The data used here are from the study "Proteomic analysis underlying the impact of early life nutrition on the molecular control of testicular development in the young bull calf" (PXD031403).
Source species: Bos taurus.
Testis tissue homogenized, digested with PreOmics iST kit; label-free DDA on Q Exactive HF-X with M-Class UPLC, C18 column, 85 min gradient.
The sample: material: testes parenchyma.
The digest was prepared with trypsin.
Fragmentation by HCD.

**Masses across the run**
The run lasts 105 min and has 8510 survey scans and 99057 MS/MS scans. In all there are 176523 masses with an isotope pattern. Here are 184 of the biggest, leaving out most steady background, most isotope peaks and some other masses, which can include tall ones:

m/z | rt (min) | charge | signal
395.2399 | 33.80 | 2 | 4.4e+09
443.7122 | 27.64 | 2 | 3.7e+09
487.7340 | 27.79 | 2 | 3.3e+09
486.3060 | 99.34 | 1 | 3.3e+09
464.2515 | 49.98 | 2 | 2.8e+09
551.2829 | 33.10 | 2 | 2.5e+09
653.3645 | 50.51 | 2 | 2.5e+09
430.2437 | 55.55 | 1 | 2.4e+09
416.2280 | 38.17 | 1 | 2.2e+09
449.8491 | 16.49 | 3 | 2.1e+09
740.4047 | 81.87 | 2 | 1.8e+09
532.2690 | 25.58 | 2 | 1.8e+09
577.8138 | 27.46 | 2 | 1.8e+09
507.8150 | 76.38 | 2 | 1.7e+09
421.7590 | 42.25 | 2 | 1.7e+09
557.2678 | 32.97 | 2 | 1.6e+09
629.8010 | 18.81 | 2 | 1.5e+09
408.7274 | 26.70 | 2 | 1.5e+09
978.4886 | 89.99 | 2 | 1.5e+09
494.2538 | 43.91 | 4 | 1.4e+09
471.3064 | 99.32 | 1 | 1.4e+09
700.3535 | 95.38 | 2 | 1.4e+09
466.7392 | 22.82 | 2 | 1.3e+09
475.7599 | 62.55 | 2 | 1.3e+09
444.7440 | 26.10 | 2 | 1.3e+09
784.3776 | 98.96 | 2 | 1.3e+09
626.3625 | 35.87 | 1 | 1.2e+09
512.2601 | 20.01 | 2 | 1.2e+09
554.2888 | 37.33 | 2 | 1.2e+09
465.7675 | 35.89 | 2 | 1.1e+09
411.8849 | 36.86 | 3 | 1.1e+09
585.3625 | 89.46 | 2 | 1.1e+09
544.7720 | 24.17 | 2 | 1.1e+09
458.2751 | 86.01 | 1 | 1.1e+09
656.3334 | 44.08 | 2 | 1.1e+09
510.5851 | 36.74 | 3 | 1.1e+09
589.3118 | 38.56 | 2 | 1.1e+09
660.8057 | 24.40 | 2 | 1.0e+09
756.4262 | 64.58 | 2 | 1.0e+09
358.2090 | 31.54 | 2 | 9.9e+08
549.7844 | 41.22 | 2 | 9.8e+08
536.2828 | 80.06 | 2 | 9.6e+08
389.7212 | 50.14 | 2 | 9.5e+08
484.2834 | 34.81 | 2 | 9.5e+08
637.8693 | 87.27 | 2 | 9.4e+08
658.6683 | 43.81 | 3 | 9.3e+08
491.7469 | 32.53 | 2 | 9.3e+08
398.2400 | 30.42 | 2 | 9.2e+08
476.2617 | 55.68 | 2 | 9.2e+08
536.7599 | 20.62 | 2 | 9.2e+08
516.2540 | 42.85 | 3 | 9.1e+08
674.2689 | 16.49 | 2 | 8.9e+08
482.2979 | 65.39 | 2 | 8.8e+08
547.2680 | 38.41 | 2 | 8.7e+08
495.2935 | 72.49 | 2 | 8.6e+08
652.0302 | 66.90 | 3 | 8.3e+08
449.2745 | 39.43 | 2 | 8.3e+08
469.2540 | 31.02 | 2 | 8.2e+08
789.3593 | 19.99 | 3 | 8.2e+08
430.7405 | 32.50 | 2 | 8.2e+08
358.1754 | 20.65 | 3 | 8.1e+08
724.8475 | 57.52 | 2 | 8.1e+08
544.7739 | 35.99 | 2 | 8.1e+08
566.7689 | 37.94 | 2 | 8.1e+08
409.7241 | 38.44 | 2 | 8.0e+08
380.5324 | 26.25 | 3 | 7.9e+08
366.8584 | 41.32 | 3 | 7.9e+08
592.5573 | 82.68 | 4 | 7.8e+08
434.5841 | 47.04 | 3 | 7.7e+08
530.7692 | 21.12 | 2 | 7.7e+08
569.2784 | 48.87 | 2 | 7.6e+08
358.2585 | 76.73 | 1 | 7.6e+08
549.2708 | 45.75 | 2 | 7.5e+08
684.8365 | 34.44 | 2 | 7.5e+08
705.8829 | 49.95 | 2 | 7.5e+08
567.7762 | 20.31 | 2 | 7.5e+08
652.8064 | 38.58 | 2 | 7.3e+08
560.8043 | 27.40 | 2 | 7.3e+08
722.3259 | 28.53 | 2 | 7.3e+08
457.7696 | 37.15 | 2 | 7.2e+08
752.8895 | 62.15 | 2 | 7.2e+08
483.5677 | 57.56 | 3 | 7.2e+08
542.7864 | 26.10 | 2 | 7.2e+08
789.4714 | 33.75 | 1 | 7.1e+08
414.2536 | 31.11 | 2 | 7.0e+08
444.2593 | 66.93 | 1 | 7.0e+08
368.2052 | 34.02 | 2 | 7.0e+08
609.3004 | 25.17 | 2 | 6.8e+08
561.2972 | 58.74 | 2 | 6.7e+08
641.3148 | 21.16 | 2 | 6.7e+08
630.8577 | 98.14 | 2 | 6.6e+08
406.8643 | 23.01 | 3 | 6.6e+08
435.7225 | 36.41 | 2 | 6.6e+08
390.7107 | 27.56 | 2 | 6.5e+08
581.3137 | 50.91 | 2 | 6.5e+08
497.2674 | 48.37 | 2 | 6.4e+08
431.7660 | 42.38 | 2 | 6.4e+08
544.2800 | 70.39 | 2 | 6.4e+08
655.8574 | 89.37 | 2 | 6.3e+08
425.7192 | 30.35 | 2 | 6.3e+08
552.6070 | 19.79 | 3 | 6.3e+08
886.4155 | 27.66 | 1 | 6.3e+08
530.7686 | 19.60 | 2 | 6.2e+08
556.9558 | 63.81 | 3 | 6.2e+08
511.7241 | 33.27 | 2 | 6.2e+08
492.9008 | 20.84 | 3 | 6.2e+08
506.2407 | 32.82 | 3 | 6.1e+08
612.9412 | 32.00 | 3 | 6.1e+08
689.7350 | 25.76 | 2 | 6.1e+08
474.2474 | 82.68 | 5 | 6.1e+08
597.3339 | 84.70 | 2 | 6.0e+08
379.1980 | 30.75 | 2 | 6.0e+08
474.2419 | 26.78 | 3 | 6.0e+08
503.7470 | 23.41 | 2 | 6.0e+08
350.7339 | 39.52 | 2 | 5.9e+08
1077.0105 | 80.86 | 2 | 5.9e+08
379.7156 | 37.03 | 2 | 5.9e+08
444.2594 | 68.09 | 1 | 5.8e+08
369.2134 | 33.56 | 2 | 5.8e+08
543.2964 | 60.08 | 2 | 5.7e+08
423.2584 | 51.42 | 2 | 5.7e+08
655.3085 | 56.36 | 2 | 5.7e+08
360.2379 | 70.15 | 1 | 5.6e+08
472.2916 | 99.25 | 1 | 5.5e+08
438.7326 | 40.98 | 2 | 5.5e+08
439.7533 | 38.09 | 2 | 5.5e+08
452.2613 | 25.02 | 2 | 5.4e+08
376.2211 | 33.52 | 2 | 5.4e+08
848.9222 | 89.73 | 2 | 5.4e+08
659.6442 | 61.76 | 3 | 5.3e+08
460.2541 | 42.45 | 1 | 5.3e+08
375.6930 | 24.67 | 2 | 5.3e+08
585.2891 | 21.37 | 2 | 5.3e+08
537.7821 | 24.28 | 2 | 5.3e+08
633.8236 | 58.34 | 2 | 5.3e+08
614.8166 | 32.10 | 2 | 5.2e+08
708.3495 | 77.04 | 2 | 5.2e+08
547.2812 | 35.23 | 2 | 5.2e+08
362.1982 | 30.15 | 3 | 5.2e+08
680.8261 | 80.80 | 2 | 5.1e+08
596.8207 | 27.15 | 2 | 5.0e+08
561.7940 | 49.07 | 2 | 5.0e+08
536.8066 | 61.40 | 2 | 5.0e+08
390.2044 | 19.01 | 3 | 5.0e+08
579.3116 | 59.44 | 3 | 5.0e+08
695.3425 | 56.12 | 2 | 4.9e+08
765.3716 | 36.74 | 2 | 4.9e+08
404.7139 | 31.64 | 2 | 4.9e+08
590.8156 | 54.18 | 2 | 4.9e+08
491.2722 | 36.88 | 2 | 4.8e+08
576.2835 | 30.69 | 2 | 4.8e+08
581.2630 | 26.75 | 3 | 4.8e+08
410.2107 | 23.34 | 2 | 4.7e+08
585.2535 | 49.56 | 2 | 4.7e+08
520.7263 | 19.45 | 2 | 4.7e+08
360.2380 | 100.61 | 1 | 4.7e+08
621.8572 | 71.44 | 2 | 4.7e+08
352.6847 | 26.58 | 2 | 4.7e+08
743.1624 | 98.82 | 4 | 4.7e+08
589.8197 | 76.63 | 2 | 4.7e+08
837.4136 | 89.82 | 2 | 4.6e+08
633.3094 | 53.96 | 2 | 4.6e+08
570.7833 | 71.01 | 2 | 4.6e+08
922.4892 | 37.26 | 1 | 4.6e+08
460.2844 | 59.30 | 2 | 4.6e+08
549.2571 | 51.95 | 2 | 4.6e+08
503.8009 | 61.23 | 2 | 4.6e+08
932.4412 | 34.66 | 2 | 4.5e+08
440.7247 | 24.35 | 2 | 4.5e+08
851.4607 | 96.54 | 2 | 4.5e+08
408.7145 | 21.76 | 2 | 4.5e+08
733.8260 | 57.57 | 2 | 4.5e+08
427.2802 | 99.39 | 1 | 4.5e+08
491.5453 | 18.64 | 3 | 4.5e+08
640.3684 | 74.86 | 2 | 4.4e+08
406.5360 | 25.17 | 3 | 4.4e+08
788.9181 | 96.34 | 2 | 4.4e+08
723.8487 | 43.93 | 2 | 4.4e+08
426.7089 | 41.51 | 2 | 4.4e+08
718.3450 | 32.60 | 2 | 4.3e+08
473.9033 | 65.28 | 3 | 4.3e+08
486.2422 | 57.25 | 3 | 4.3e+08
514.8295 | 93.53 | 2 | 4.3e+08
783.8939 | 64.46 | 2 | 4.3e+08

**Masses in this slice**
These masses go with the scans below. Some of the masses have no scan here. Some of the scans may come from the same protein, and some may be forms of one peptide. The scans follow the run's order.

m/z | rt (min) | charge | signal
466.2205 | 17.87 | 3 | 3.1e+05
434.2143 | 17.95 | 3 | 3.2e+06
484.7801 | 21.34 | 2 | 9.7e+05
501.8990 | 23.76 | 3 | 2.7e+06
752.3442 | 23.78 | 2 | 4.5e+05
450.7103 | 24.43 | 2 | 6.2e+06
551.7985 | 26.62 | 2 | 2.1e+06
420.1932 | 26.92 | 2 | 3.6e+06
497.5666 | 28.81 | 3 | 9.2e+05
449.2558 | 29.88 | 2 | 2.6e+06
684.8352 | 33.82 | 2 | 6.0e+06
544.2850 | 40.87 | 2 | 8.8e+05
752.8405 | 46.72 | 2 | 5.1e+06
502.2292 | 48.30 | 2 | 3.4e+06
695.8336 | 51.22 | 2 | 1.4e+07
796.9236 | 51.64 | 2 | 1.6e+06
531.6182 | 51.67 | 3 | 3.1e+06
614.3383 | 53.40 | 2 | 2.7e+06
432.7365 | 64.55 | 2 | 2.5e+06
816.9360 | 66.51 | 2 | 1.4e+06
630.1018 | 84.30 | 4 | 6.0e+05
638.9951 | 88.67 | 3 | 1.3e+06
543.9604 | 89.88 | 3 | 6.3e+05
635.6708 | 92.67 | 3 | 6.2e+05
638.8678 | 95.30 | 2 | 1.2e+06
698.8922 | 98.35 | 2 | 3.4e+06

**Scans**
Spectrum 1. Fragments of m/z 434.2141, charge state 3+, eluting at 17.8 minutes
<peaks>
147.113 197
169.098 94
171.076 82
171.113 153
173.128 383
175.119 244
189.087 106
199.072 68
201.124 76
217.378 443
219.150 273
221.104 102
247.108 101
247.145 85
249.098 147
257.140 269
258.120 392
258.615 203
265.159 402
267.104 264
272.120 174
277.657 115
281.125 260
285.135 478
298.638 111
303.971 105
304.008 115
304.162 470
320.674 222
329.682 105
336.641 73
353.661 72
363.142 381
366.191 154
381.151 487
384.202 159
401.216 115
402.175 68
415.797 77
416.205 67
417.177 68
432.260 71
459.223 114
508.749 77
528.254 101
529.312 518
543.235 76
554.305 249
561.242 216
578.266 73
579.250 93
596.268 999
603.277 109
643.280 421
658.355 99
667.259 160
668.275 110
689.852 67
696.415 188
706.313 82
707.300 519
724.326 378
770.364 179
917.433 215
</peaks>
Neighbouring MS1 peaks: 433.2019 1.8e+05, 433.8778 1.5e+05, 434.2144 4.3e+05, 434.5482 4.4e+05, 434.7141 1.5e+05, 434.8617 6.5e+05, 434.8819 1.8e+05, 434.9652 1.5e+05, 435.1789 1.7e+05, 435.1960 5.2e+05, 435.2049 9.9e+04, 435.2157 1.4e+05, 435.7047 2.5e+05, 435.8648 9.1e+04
Proposed peptides:
1. HFVSGDEPREK (0.99)
Peaks accounted for: 147.113 -> y_1+; 257.140 -> a_2+; 265.159 -> y_4++; 285.135 -> b_2+; 320.674 -> y_5-H2O++; 329.682 -> y_5++; 366.191 -> b_3-H2O+; 384.202 -> b_3+; 432.260 -> y_3+; 459.223 -> y_8++; 508.749 -> y_9++; 528.254 -> b_5+; 529.312 -> y_4+; 643.280 -> b_6+; 658.355 -> y_5+; 917.433 -> y_8+
Probable second peptide in the scan: EHNPTQYEER, 3+, precursor 434.86. Ions: 175.119 -> y_1+; 304.162 -> y_2+; 381.151 -> b_3+; 579.250 -> b_5+; 596.268 -> y_4+; 724.326 -> y_5+

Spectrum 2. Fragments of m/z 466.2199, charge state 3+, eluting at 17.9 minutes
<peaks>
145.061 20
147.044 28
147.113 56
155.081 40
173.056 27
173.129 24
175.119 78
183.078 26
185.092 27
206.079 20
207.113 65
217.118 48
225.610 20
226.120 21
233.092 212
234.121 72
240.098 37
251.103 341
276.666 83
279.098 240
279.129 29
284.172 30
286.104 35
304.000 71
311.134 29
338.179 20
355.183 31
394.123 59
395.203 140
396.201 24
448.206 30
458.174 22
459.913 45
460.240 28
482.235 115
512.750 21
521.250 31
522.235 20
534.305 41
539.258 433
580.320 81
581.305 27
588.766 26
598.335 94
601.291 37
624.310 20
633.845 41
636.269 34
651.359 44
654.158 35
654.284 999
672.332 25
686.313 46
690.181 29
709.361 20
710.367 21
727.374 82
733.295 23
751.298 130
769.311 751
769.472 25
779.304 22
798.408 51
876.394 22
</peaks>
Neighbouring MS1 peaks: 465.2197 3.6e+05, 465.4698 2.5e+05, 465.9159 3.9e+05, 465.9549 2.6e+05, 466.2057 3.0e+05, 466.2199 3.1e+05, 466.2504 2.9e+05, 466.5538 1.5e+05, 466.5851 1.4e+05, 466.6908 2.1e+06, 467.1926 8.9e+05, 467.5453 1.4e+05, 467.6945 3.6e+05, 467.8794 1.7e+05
Proposed peptides:
1. GDSLNTHAPDNQK (0.90)
Peaks accounted for: 145.061 -> a_2+; 147.113 -> y_1+; 173.056 -> b_2+; 512.750 -> y_9++; 601.291 -> y_5+; 672.332 -> y_6+; 876.394 -> b_9-NH3+

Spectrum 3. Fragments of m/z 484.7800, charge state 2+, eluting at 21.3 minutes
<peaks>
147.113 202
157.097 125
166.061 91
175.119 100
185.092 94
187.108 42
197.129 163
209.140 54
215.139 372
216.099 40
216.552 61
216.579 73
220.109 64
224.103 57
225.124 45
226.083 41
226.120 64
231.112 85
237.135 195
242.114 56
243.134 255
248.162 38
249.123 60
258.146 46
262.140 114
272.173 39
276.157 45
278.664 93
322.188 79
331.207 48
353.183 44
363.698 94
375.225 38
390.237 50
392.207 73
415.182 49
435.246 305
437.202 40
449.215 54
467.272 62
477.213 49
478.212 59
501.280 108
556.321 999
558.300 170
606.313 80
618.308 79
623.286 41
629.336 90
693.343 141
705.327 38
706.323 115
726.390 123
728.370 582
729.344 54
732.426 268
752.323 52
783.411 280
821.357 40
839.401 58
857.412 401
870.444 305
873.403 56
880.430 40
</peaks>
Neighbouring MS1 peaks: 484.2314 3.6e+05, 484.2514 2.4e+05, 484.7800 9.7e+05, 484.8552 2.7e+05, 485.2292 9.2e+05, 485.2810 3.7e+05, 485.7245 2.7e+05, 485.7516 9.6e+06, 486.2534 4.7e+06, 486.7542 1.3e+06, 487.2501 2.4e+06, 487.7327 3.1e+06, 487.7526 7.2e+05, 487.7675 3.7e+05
Proposed peptides:
1. VHGVSQLTK (0.90)
Peaks accounted for: 147.113 -> y_1+; 209.140 -> a_2+; 237.135 -> b_2+; 248.162 -> y_2+; 435.246 -> y_8++; 732.426 -> y_7+

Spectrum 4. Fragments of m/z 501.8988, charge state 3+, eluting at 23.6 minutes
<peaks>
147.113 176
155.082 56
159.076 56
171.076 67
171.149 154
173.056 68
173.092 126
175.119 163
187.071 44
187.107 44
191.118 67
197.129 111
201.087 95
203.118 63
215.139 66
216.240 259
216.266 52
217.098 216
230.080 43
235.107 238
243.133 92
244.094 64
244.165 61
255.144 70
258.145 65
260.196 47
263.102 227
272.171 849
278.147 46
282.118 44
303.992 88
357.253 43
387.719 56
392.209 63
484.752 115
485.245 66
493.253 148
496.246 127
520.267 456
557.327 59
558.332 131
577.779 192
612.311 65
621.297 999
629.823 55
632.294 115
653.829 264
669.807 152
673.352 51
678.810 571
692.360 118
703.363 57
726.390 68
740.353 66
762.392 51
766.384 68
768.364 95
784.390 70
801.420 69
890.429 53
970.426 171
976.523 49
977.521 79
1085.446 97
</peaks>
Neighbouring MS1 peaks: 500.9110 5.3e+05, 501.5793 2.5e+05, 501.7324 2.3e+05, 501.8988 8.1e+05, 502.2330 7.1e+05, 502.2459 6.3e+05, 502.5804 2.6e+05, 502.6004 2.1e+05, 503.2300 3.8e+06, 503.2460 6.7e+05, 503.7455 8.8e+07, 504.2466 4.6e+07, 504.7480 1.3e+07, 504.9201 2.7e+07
Proposed peptides:
1. FDSDAANPREEPR (0.99)
Peaks accounted for: 159.076 -> int(DA-CO); 175.119 -> y_1+; 187.071 -> int(DA); 235.107 -> a_2+; 255.144 -> y_2-NH3+; 263.102 -> b_2+; 272.171 -> y_2+; 392.209 -> y_6++; 484.752 -> y_8++; 520.267 -> y_9++; 577.779 -> y_10++; 621.297 -> y_11++; 669.807 -> y_12-H2O++; 678.810 -> y_12++; 766.384 -> y_6-NH3+

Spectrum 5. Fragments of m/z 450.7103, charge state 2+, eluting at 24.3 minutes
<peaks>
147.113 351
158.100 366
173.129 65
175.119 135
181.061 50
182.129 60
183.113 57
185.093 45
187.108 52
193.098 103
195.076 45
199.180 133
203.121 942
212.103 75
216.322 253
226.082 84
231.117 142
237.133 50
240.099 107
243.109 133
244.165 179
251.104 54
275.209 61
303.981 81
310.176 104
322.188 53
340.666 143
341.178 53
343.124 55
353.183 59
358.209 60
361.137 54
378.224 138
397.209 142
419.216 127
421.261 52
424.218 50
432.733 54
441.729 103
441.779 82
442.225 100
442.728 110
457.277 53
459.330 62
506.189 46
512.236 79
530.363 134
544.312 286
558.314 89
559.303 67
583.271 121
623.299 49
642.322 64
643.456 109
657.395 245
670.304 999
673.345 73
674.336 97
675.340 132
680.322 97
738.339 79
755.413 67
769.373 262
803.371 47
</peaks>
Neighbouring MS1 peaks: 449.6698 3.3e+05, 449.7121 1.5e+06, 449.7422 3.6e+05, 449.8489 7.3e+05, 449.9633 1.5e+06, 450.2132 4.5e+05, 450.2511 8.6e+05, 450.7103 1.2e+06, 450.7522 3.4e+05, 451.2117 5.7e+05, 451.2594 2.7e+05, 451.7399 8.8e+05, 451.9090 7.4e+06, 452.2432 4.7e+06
Proposed peptides:
1. MVSADSYK (0.99)
Peaks accounted for: 147.113 -> y_1+; 203.121 -> a_2+; 231.117 -> b_2+; 310.176 -> y_2+; 361.137 -> int(SADS); 397.209 -> y_3+; 512.236 -> y_4+; 583.271 -> y_5+; 670.304 -> y_6+; 769.373 -> y_7+

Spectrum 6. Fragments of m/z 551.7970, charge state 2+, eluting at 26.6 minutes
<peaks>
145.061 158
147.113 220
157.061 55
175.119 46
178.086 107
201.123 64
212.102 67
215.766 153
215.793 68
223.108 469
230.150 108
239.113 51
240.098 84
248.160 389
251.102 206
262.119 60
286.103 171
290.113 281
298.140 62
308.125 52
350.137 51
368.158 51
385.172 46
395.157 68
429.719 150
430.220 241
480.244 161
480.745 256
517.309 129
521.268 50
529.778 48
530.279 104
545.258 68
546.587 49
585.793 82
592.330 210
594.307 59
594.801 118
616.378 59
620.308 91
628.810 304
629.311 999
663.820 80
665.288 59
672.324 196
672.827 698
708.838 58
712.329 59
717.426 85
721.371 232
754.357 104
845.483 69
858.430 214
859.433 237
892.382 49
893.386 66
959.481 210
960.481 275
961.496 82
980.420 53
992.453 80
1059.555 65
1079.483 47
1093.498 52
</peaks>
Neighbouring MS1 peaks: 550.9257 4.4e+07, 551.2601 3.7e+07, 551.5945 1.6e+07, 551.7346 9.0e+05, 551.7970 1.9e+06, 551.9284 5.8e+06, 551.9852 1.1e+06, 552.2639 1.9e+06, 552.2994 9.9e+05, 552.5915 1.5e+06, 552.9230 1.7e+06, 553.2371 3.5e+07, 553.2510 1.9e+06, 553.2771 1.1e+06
Proposed peptides:
1. EQQTVTQLR (0.90)
Peaks accounted for: 175.119 -> y_1+; 240.098 -> b_2-H2O+; 368.158 -> b_3-H2O+; 517.309 -> y_4+; 616.378 -> y_5+; 717.426 -> y_6+; 845.483 -> y_7+

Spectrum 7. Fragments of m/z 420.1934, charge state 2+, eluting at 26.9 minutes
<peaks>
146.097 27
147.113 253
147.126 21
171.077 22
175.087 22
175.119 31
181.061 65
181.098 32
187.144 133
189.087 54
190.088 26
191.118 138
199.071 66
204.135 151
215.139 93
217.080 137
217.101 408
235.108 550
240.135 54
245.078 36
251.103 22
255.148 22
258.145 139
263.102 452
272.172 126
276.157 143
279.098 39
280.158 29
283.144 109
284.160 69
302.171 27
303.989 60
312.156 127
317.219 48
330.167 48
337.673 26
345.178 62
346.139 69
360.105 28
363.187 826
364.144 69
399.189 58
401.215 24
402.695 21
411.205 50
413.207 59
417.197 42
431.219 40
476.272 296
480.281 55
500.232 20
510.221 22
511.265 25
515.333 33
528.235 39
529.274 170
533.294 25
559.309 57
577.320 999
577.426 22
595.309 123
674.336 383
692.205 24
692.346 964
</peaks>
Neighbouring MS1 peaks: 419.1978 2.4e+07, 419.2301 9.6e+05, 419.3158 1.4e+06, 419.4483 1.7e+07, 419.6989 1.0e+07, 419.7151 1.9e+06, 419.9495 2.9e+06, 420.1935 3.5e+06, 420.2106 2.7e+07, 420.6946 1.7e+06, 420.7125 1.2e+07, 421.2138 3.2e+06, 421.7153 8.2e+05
Proposed peptides:
1. DEDYLGK (0.90)
Peaks accounted for: 147.113 -> y_1+; 204.135 -> y_2+; 217.080 -> a_2+; 245.078 -> b_2+; 317.219 -> y_3+; 360.105 -> b_3+; 480.281 -> y_4+; 595.309 -> y_5+
Probable second peptide in the scan: FDTISEK, 2+, precursor 420.21. Ions: 263.102 -> b_2+; 276.157 -> y_2+; 363.187 -> y_3+; 476.272 -> y_4+; 577.320 -> y_5+; 692.346 -> y_6+

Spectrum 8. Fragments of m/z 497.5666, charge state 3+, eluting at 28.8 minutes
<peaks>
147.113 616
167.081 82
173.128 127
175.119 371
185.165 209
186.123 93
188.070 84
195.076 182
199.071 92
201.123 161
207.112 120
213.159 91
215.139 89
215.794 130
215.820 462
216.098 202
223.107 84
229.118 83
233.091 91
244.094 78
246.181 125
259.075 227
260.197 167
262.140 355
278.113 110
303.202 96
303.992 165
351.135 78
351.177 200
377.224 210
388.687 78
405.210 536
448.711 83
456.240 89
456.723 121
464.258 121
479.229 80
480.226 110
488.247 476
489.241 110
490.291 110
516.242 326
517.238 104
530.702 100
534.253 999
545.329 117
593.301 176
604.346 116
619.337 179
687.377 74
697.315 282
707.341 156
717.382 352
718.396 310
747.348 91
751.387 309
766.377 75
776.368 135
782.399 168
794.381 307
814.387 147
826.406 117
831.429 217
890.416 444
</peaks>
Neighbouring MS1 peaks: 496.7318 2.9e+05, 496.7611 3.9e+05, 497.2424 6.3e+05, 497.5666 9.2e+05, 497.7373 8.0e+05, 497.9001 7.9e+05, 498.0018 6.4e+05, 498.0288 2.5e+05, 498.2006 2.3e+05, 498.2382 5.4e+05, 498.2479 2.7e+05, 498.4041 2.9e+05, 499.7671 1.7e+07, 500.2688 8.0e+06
Proposed peptides:
1. NVHIENSYETER (0.99)
Peaks accounted for: 175.119 -> y_1+; 186.123 -> a_2+; 351.177 -> b_3+; 388.687 -> b_7-H2O++; 405.210 -> y_3+; 464.258 -> b_4+; 479.229 -> b_8++; 516.242 -> y_4-H2O+; 534.253 -> y_4+; 593.301 -> b_5+; 697.315 -> y_5+; 707.341 -> b_6+; 776.368 -> b_7-H2O+; 794.381 -> b_7+

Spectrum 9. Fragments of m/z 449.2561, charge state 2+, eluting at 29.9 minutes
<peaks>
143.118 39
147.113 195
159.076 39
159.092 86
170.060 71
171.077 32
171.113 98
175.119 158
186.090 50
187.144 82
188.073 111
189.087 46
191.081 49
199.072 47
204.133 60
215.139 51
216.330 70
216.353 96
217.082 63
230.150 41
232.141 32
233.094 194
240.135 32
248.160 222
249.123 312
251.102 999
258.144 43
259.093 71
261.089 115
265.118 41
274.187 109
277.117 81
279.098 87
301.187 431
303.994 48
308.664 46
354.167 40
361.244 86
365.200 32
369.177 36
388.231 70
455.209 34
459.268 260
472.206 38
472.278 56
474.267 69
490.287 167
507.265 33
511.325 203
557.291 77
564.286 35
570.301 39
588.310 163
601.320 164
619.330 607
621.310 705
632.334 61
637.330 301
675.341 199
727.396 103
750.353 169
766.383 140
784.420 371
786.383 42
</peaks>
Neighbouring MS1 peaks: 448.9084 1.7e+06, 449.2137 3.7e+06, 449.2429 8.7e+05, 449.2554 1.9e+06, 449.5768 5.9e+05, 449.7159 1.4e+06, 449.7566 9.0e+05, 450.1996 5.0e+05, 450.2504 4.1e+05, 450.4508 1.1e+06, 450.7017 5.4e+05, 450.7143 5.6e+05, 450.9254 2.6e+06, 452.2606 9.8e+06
Proposed peptides:
1. IGSEPLPGK (0.99)
Peaks accounted for: 143.118 -> a_2+; 147.113 -> y_1+; 171.113 -> b_2+; 204.133 -> y_2+; 230.150 -> a_3+; 240.135 -> b_3-H2O+; 258.144 -> b_3+; 301.187 -> y_3+; 369.177 -> b_4-H2O+; 511.325 -> y_5+; 727.396 -> y_7+; 784.420 -> y_8+
Probable second peptide in the scan: IKGEELSEANVR, 3+, precursor 448.91. Ions: 175.119 -> y_1+; 274.187 -> y_2+; 388.231 -> y_3+; 459.268 -> y_4+; 557.291 -> b_5+; 588.310 -> y_5+; 675.341 -> y_6+

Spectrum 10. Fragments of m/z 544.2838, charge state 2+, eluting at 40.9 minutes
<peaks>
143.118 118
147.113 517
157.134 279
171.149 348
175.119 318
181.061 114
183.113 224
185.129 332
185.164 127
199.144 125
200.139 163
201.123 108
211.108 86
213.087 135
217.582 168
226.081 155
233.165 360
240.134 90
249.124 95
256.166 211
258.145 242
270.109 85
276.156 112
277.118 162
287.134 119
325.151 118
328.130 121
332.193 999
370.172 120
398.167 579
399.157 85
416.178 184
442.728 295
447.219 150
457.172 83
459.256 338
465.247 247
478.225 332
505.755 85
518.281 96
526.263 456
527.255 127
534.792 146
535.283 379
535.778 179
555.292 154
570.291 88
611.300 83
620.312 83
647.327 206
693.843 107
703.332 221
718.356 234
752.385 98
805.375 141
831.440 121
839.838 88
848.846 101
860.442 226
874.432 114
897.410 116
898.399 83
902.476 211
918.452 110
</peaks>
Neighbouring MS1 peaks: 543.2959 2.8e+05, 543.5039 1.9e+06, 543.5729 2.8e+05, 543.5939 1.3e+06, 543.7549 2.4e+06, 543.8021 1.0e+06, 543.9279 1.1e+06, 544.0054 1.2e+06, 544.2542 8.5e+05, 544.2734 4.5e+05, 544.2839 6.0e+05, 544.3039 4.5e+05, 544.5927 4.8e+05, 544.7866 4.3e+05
Proposed peptides:
1. QVNVEELEK (0.99)
Peaks accounted for: 147.113 -> y_1+; 200.139 -> a_2+; 211.108 -> b_2-NH3+; 258.145 -> y_2-H2O+; 276.156 -> y_2+; 325.151 -> b_3-NH3+; 518.281 -> y_4+; 535.283 -> prec-H2O++; 535.778 -> prec-NH3++; 570.291 -> b_5+; 647.327 -> y_5+; 860.442 -> y_7+

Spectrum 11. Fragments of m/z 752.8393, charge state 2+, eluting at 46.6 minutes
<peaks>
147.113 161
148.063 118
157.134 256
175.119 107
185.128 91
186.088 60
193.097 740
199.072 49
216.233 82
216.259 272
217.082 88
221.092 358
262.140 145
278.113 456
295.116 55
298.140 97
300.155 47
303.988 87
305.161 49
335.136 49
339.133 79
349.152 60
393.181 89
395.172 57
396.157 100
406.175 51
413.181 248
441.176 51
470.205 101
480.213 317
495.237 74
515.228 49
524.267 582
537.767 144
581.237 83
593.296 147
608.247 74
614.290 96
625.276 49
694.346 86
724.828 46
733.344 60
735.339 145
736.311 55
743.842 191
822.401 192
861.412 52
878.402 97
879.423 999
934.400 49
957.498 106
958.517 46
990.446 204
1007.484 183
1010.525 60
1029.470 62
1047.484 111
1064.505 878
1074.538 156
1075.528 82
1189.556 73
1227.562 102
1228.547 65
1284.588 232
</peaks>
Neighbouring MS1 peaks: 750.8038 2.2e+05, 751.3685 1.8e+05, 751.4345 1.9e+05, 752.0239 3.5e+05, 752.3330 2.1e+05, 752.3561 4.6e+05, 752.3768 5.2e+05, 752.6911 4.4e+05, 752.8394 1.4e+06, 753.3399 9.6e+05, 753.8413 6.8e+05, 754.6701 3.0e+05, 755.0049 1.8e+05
Proposed peptides:
1. GYGYGQGAGTLSMDK (0.99)
Peaks accounted for: 147.113 -> y_1+; 186.088 -> int(GQ); 193.097 -> a_2+; 221.092 -> b_2+; 262.140 -> y_2+; 278.113 -> b_3+; 349.152 -> int(YGQ); 393.181 -> y_3+; 406.175 -> int(GYGQ); 413.181 -> a_4+; 441.176 -> b_4+; 480.213 -> y_4+; 495.237 -> y_10-H2O++; 593.296 -> y_5+; 608.247 -> b_6-H2O+; 614.290 -> y_12++; 694.346 -> y_6+; 736.311 -> b_8-H2O+; 743.842 -> prec-H2O++; 822.401 -> y_8+; 861.412 -> y_9-H2O+; 879.423 -> y_9+; 990.446 -> y_10-NH3+; 1007.484 -> y_10+; 1047.484 -> y_11-NH3+; 1064.505 -> y_11+; 1227.562 -> y_12+; 1284.588 -> y_13+

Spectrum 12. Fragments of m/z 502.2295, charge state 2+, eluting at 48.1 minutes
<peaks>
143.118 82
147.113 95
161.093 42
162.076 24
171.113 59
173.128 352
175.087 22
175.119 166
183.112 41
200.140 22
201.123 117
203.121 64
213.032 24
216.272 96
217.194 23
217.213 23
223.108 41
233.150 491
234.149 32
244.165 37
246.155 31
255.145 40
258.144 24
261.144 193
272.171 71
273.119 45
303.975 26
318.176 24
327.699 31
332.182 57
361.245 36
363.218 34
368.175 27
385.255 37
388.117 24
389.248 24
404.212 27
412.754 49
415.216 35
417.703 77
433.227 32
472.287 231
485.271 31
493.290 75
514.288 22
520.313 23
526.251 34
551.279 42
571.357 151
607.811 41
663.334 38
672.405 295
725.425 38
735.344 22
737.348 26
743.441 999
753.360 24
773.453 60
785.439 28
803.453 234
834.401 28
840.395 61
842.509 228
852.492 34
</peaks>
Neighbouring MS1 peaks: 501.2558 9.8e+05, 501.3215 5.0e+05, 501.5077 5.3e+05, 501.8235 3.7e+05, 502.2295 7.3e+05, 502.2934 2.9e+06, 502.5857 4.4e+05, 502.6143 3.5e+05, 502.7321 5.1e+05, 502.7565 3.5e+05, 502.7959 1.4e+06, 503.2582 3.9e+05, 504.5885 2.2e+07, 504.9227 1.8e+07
Proposed peptides: unassigned

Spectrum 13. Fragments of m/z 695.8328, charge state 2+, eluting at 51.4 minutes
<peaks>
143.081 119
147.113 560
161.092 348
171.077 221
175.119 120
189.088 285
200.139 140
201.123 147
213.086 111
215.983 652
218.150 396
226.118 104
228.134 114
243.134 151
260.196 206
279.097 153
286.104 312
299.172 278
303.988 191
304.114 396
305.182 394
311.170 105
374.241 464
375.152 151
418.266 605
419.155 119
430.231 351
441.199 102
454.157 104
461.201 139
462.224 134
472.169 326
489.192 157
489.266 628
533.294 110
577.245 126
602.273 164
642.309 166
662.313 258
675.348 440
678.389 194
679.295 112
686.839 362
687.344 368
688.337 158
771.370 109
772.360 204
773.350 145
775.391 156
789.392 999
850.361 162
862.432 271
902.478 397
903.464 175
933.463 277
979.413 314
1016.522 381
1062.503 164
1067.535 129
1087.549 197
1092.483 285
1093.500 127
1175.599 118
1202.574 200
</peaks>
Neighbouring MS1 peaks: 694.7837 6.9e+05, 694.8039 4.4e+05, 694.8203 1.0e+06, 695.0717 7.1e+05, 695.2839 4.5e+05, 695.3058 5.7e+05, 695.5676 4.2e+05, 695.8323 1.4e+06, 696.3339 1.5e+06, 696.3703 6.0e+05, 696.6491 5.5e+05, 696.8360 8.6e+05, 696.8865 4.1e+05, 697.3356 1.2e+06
Proposed peptides:
1. LGQLEC(cam)LDDAEK (0.85)
2. LGQLEC(cam)LDDEAK (0.05)
Fragments explained for the first candidate: 147.113 -> y_1+; 299.172 -> b_3+; 462.224 -> y_4+; 577.245 -> y_5+; 602.273 -> y_10-NH3++; 850.361 -> y_7+; 979.413 -> y_8+; 1092.483 -> y_9+

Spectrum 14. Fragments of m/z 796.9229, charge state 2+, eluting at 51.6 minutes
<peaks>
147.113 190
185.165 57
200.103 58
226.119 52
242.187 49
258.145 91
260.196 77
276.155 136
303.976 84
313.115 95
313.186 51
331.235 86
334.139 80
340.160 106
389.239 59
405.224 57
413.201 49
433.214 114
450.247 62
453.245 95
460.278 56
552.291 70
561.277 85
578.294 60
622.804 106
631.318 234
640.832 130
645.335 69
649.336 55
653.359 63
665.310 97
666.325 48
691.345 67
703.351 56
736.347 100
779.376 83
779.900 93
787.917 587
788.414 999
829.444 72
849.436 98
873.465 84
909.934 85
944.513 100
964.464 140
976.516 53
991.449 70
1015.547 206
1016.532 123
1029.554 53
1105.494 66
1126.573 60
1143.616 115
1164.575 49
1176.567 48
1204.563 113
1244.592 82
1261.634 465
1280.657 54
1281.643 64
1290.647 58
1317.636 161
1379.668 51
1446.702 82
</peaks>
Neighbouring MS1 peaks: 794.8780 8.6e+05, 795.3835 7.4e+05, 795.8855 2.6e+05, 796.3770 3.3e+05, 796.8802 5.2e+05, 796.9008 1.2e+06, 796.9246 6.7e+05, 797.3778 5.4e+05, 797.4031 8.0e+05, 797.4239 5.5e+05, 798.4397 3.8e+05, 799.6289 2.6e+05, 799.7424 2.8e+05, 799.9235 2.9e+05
Proposed peptides:
1. QALHQAAGNLEEALK (0.99)
Peaks accounted for: 147.113 -> y_1+; 200.103 -> b_2+; 242.187 -> y_2-H2O+; 260.196 -> y_2+; 313.186 -> b_3+; 331.235 -> y_3+; 433.214 -> b_4-NH3+; 450.247 -> b_4+; 460.278 -> y_4+; 561.277 -> b_5-NH3+; 578.294 -> b_5+; 622.804 -> b_12-H2O++; 640.832 -> y_12++; 649.336 -> b_6+; 703.351 -> b_7-NH3+; 787.917 -> prec-H2O++; 788.414 -> prec-NH3++; 873.465 -> y_8+; 944.513 -> y_9+; 1015.547 -> y_10+; 1126.573 -> y_11-NH3+; 1143.616 -> y_11+; 1244.592 -> b_12-H2O+; 1280.657 -> y_12+

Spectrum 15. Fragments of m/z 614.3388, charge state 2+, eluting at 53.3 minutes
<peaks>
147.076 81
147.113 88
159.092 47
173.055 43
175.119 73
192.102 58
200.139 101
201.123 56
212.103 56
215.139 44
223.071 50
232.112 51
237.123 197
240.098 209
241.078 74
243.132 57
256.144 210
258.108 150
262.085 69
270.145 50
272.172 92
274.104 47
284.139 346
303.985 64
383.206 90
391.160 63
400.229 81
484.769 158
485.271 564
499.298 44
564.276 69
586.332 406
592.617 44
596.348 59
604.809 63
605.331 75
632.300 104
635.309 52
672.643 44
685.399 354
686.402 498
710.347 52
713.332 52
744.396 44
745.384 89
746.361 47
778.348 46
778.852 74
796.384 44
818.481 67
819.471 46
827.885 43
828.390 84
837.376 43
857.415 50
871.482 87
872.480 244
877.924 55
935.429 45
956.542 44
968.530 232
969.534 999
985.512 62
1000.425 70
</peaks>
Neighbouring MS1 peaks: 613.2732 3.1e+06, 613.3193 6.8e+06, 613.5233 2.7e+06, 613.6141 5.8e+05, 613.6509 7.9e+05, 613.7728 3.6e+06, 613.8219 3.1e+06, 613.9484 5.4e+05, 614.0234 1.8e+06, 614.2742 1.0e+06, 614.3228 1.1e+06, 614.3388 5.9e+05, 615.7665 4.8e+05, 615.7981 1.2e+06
Proposed peptides:
1. QALAVLAEQER (0.65)
Peaks accounted for: 175.119 -> y_1+; 605.331 -> prec-H2O++; 632.300 -> y_5+; 745.384 -> y_6+

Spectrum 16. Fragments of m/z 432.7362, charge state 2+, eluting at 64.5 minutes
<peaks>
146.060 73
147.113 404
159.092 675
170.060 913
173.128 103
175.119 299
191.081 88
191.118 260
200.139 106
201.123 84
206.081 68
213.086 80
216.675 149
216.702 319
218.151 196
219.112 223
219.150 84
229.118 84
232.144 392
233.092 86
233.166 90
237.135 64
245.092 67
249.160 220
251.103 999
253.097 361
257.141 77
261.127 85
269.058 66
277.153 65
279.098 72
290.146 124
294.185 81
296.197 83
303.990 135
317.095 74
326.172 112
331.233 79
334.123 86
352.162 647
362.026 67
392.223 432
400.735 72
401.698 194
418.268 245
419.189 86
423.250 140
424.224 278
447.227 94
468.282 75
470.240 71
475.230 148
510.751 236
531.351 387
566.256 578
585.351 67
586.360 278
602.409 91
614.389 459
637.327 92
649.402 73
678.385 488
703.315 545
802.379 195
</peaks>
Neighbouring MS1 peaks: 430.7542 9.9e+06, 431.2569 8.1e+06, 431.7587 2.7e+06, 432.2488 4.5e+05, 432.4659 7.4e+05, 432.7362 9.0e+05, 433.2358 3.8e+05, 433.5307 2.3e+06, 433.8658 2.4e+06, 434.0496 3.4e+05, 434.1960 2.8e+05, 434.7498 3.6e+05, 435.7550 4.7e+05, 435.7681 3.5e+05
Proposed peptides:
1. WM(ox)LSLAK (0.99)
Peaks accounted for: 147.113 -> y_1+; 159.092 -> W immonium; 200.139 -> y_2-H2O+; 201.123 -> y_2-NH3+; 218.151 -> y_2+; 331.233 -> y_3+; 334.123 -> b_2+; 400.735 -> prec-CH4SO++; 418.268 -> y_4+; 424.224 -> prec-NH3++; 470.240 -> b_4-CH4SO+; 531.351 -> y_5+; 614.389 -> y_6-CH4SO+; 678.385 -> y_6+

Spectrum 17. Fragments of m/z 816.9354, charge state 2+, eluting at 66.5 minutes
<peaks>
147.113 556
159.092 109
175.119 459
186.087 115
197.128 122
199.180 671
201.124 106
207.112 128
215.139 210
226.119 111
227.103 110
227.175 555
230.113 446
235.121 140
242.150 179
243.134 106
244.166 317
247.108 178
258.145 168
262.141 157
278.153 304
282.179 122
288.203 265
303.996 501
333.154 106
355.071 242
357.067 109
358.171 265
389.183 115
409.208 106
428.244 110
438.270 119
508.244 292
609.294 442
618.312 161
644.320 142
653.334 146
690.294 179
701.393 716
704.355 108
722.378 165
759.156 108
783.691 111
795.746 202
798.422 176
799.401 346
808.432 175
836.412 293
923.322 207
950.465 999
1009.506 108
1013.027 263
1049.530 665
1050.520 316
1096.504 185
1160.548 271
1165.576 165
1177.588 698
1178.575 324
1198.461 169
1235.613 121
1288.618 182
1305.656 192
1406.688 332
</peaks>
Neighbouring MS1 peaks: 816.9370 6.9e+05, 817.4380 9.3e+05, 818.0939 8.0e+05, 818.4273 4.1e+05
Proposed peptides:
1. LLTQQVNNLTTEMK (0.99)
Peaks accounted for: 147.113 -> y_1+; 197.128 -> int(LT-H2O); 199.180 -> a_2+; 215.139 -> int(LT); 227.175 -> b_2+; 230.113 -> int(TQ); 278.153 -> y_2+; 358.171 -> int(TQQ); 389.183 -> y_3-H2O+; 438.270 -> b_4-H2O+; 508.244 -> y_4+; 609.294 -> y_5+; 644.320 -> y_11-H2O++; 653.334 -> y_11++; 704.355 -> y_6-H2O+; 722.378 -> y_6+; 808.432 -> prec-NH3++; 836.412 -> y_7+; 950.465 -> y_8+; 1049.530 -> y_9+; 1160.548 -> y_10-NH3+; 1177.588 -> y_10+; 1288.618 -> y_11-NH3+; 1305.656 -> y_11+; 1406.688 -> y_12+

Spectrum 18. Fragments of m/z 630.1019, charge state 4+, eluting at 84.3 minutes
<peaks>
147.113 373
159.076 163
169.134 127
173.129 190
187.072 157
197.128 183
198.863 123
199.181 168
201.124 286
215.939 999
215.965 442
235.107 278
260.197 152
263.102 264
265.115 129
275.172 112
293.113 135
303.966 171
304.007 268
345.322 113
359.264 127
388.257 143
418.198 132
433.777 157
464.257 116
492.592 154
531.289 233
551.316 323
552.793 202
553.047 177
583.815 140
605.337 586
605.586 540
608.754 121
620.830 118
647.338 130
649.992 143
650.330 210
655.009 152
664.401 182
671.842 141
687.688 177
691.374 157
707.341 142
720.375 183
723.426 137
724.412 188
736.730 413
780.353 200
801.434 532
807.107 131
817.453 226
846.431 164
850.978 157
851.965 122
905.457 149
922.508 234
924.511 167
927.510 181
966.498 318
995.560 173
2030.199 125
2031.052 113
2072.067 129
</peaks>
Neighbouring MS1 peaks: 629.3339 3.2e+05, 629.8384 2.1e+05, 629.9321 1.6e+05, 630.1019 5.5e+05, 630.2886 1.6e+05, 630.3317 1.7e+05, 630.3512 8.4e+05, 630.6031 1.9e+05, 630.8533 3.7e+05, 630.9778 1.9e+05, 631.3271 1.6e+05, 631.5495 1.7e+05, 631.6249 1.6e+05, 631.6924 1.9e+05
Proposed peptides:
1. VPIHDIAAVSYVRDDASHLVVLK (0.90)
Peaks accounted for: 147.113 -> y_1+; 169.134 -> a_2+; 197.128 -> b_2+; 260.197 -> y_2+; 359.264 -> y_3+; 433.777 -> y_8++; 583.815 -> b_11++; 605.337 -> y_22++++; 605.586 -> y_22++++ iso1; 720.375 -> b_20+++; 736.730 -> y_20+++; 801.434 -> y_14++; 817.453 -> b_8+; 850.978 -> y_15++; 905.457 -> b_17++

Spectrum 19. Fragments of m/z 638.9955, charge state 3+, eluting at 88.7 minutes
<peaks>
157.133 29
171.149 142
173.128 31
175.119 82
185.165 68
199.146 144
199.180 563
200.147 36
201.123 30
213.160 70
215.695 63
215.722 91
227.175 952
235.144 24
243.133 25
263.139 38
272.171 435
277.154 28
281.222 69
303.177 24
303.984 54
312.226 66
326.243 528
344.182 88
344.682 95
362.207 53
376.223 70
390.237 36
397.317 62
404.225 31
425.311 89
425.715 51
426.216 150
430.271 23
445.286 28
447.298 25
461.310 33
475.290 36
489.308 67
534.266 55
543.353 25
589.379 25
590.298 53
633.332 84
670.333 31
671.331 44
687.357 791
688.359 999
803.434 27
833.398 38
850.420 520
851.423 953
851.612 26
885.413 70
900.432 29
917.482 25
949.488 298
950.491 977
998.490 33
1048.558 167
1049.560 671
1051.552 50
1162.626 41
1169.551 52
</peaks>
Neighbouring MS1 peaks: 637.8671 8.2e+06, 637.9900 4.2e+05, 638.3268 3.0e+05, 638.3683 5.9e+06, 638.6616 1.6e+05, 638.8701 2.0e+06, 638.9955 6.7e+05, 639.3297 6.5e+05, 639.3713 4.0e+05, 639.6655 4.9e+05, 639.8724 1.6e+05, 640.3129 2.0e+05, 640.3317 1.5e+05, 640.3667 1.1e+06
Proposed peptides:
1. VLEGHSDFINGLVFDPR (0.90)
Peaks accounted for: 175.119 -> y_1+; 185.165 -> a_2+; 213.160 -> b_2+; 272.171 -> y_2+; 534.266 -> y_4+; 633.332 -> y_5+; 803.434 -> y_7+; 885.413 -> b_8+; 917.482 -> y_8+; 998.490 -> b_9+; 1169.551 -> b_11+
Probable second peptide in the scan: LLVVYPWTQR, 2+, precursor 637.87. Ions: 227.175 -> b_2+; 303.177 -> y_2+; 326.243 -> b_3+; 404.225 -> y_3+; 425.311 -> b_4+; 687.357 -> y_5+; 850.420 -> y_6+; 949.488 -> y_7+; 1048.558 -> y_8+

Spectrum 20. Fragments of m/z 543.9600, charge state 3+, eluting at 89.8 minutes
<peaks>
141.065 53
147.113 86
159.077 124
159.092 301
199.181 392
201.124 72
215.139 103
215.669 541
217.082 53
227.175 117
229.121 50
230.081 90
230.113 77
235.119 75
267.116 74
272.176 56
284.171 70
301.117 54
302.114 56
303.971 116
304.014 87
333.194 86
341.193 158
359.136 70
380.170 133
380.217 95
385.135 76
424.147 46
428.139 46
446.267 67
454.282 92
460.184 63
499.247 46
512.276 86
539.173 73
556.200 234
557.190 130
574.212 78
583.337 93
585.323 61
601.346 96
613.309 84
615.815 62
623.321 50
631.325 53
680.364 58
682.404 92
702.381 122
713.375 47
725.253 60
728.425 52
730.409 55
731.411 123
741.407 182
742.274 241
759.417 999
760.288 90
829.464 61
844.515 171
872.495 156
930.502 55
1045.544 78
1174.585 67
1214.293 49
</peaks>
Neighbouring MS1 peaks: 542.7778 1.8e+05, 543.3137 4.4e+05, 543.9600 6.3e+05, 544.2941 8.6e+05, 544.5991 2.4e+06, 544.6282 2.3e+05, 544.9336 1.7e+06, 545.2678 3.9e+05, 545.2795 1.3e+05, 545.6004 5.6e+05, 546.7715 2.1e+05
Proposed peptides:
1. LLSAAEDTFVHIWK (0.99)
Peaks accounted for: 147.113 -> y_1+; 159.092 -> W immonium; 199.181 -> a_2+; 227.175 -> b_2+; 230.113 -> int(SAA); 333.194 -> y_2+; 446.267 -> y_3+; 583.337 -> y_4+; 585.323 -> b_6+; 623.321 -> y_10++; 682.404 -> y_5+; 829.464 -> y_6+; 930.502 -> y_7+; 1045.544 -> y_8+; 1174.585 -> y_9+
Probable second peptide in the scan: QGDTGDWIGTFLGHK, 3+, precursor 544.60. Ions: 284.171 -> y_2+; 341.193 -> y_3+; 574.212 -> b_6+; 601.346 -> y_5+; 759.417 -> y_7+; 760.288 -> b_7+; 872.495 -> y_8+

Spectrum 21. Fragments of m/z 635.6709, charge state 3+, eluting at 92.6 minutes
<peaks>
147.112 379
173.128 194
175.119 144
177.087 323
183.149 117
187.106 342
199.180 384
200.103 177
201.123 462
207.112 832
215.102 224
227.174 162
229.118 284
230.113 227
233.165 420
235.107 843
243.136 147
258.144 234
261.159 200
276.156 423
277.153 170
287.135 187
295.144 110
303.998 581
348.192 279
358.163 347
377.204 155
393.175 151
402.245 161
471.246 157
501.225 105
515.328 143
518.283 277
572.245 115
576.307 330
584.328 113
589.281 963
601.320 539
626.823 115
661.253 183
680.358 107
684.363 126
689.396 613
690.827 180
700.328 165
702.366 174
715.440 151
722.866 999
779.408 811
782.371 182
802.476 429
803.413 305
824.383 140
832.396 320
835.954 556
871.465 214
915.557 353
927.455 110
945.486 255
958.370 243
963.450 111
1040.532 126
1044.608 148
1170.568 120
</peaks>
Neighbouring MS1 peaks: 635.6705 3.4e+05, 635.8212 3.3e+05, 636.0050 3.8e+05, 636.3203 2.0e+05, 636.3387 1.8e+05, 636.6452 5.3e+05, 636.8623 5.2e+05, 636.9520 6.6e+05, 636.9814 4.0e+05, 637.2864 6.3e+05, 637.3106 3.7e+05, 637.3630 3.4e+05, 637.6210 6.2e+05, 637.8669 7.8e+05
Proposed peptides:
1. YAIIGADLRDIADLEEK (0.99)
Peaks accounted for: 147.112 -> y_1+; 207.112 -> a_2+; 235.107 -> b_2+; 258.144 -> y_2-H2O+; 276.156 -> y_2+; 348.192 -> b_3+; 358.163 -> int(DLE); 518.283 -> y_4+; 601.320 -> y_10++; 722.866 -> y_13++; 779.408 -> y_14++; 835.954 -> y_15++; 871.465 -> y_16++
Probable second peptide in the scan: LFTFHADIC(cam)TLPDTEK, 3+, precursor 636.64. Ions: 261.159 -> b_2+; 377.204 -> y_3+; 589.281 -> y_5+; 702.366 -> y_6+; 803.413 -> y_7+; 832.396 -> b_7+; 945.486 -> b_8+; 963.450 -> y_8+

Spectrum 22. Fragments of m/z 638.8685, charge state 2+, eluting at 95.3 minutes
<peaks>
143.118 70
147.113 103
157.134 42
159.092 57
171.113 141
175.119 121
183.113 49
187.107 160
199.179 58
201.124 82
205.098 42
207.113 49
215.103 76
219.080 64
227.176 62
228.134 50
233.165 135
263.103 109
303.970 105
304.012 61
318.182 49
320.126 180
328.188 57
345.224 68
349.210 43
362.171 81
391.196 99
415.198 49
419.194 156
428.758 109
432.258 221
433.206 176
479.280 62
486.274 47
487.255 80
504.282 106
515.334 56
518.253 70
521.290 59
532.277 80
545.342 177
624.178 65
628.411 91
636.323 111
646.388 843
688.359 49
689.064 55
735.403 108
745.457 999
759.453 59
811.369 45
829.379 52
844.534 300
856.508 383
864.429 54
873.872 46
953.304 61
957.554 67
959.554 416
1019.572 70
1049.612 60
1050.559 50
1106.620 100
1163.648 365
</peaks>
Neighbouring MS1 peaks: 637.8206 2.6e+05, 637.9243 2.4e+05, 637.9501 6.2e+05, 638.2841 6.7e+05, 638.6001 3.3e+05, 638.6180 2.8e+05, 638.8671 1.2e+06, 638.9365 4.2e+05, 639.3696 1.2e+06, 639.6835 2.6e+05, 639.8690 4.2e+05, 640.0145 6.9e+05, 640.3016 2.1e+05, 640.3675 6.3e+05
Proposed peptides:
1. IGFDVVTLSGIR (0.99)
Peaks accounted for: 143.118 -> a_2+; 171.113 -> b_2+; 175.119 -> y_1+; 183.113 -> int(VT-H2O); 187.107 -> int(DV-CO); 201.124 -> int(VT); 205.098 -> int(GF); 215.103 -> int(DV); 263.103 -> int(FD); 318.182 -> b_3+; 320.126 -> int(GFD); 345.224 -> y_3+; 362.171 -> int(FDV); 415.198 -> b_4-H2O+; 419.194 -> int(GFDV); 432.258 -> y_4+; 433.206 -> b_4+; 504.282 -> a_5+; 532.277 -> b_5+; 545.342 -> y_5+; 646.388 -> y_6+; 745.457 -> y_7+; 844.534 -> y_8+; 959.554 -> y_9+; 1106.620 -> y_10+; 1163.648 -> y_11+

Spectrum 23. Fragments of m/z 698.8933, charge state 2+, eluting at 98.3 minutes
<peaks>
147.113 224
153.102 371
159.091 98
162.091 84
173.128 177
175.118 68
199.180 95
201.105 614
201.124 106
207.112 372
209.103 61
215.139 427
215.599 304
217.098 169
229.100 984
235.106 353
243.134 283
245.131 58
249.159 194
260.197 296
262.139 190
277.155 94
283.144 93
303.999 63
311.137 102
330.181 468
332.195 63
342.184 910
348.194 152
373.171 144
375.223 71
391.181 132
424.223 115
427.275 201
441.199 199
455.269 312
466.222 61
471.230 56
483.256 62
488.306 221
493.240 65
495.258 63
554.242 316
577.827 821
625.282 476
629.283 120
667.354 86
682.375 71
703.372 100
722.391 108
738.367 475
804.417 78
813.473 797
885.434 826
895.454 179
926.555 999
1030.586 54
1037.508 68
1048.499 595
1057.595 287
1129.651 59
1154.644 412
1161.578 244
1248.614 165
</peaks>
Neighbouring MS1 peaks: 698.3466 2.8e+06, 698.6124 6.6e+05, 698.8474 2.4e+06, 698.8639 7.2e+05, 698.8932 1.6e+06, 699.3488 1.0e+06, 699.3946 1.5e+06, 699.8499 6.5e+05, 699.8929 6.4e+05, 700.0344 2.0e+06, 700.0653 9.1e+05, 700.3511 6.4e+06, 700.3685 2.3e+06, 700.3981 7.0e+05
Proposed peptides:
1. LEPMIIPDLDLK (0.99)
Peaks accounted for: 147.113 -> y_1+; 215.139 -> a_2+; 243.134 -> b_2+; 260.197 -> y_2+; 342.184 -> y_6-NH3++; 375.223 -> y_3+; 441.199 -> int(PDLD); 455.269 -> y_8-NH3++; 471.230 -> b_4+; 488.306 -> y_4+; 577.827 -> y_10++; 682.375 -> y_6-H2O+; 813.473 -> y_7+; 926.555 -> y_8+; 1057.595 -> y_9+; 1154.644 -> y_10+

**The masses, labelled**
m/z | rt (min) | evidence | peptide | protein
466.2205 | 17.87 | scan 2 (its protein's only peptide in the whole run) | GDSLNTHAPDNQK | VRK2 (rests on one peptide)
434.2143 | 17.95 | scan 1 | HFVSGDEPREK | CNP
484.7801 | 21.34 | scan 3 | VHGVSQLTK | LCMT1
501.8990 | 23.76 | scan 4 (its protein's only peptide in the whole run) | FDSDAANPREEPR | MHC class I (rests on one peptide)
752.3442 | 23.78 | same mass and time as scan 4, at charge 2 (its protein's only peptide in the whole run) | FDSDAANPREEPR | MHC class I (rests on one peptide)
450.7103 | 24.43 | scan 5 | MVSADSYK | CNP
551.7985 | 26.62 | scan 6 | EQQTVTQLR | UACA
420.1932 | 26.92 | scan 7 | DEDYLGK | SEC23IP
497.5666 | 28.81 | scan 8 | NVHIENSYETER | UACA
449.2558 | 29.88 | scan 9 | IGSEPLPGK | NTPCR
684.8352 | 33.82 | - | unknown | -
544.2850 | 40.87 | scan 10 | QVNVEELEK | MDM1
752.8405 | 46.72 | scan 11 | GYGYGQGAGTLSMDK | CSRP1
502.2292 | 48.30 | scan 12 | unknown | -
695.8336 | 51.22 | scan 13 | LGQLEC(cam)LDDAEK | NUB1
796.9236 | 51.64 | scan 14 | QALHQAAGNLEEALK | NUB1
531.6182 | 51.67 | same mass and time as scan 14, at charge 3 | QALHQAAGNLEEALK | NUB1
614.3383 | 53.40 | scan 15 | QALAVLAEQER (uncertain) | Tumor necrosis factor alpha-induced protein 2 (A0A3Q1M7I6), if the peptide is right
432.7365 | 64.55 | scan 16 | WM(ox)LSLAK | CNP
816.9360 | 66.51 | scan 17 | LLTQQVNNLTTEMK | UACA
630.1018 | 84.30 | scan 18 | VPIHDIAAVSYVRDDASHLVVLK | CCM2
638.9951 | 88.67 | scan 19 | VLEGHSDFINGLVFDPR | NUP37
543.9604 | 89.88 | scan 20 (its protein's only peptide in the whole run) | LLSAAEDTFVHIWK | WDR54 (rests on one peptide)
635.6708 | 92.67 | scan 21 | YAIIGADLRDIADLEEK | LCMT1
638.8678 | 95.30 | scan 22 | IGFDVVTLSGIR | NTPCR
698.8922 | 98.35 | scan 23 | LEPMIIPDLDLK | SEC23IP

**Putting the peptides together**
- Scans 1, 5 and 16: 3 peptides of 2',3'-cyclic-nucleotide 3'-phosphodiesterase (CNP, P06623). These scans cover residues 60-67, 204-214 and 359-365 of its 400 residues.
- Scans 3 and 21: 2 peptides of Leucine carboxyl methyltransferase 1 (LCMT1, Q3T0H0). These scans cover residues 72-80 and 163-179 of its 332 residues.
- Scans 6, 8 and 17: 3 peptides of Uveal autoantigen with coiled-coil domains and ankyrin repeats protein (UACA, Q8HYY4). These scans cover residues 713-726, 1033-1044 and 1130-1138 of its 1401 residues.
- Scans 7 and 23: 2 peptides of SEC23-interacting protein (SEC23IP, A0AAA9TNE8). These scans cover residues 797-808 and 898-904 of its 966 residues.
- Scans 9 and 22: 2 peptides of Cancer-related nucleoside-triphosphatase homolog (NTPCR, Q1LZ78). These scans cover residues 48-59 and 65-73 of its 190 residues.
- Scans 13 and 14: 2 peptides of Negative regulator of ubiquitin like proteins 1 (NUB1, A0ABI0NXB6). These scans cover residues 293-304 and 450-464 of its 625 residues.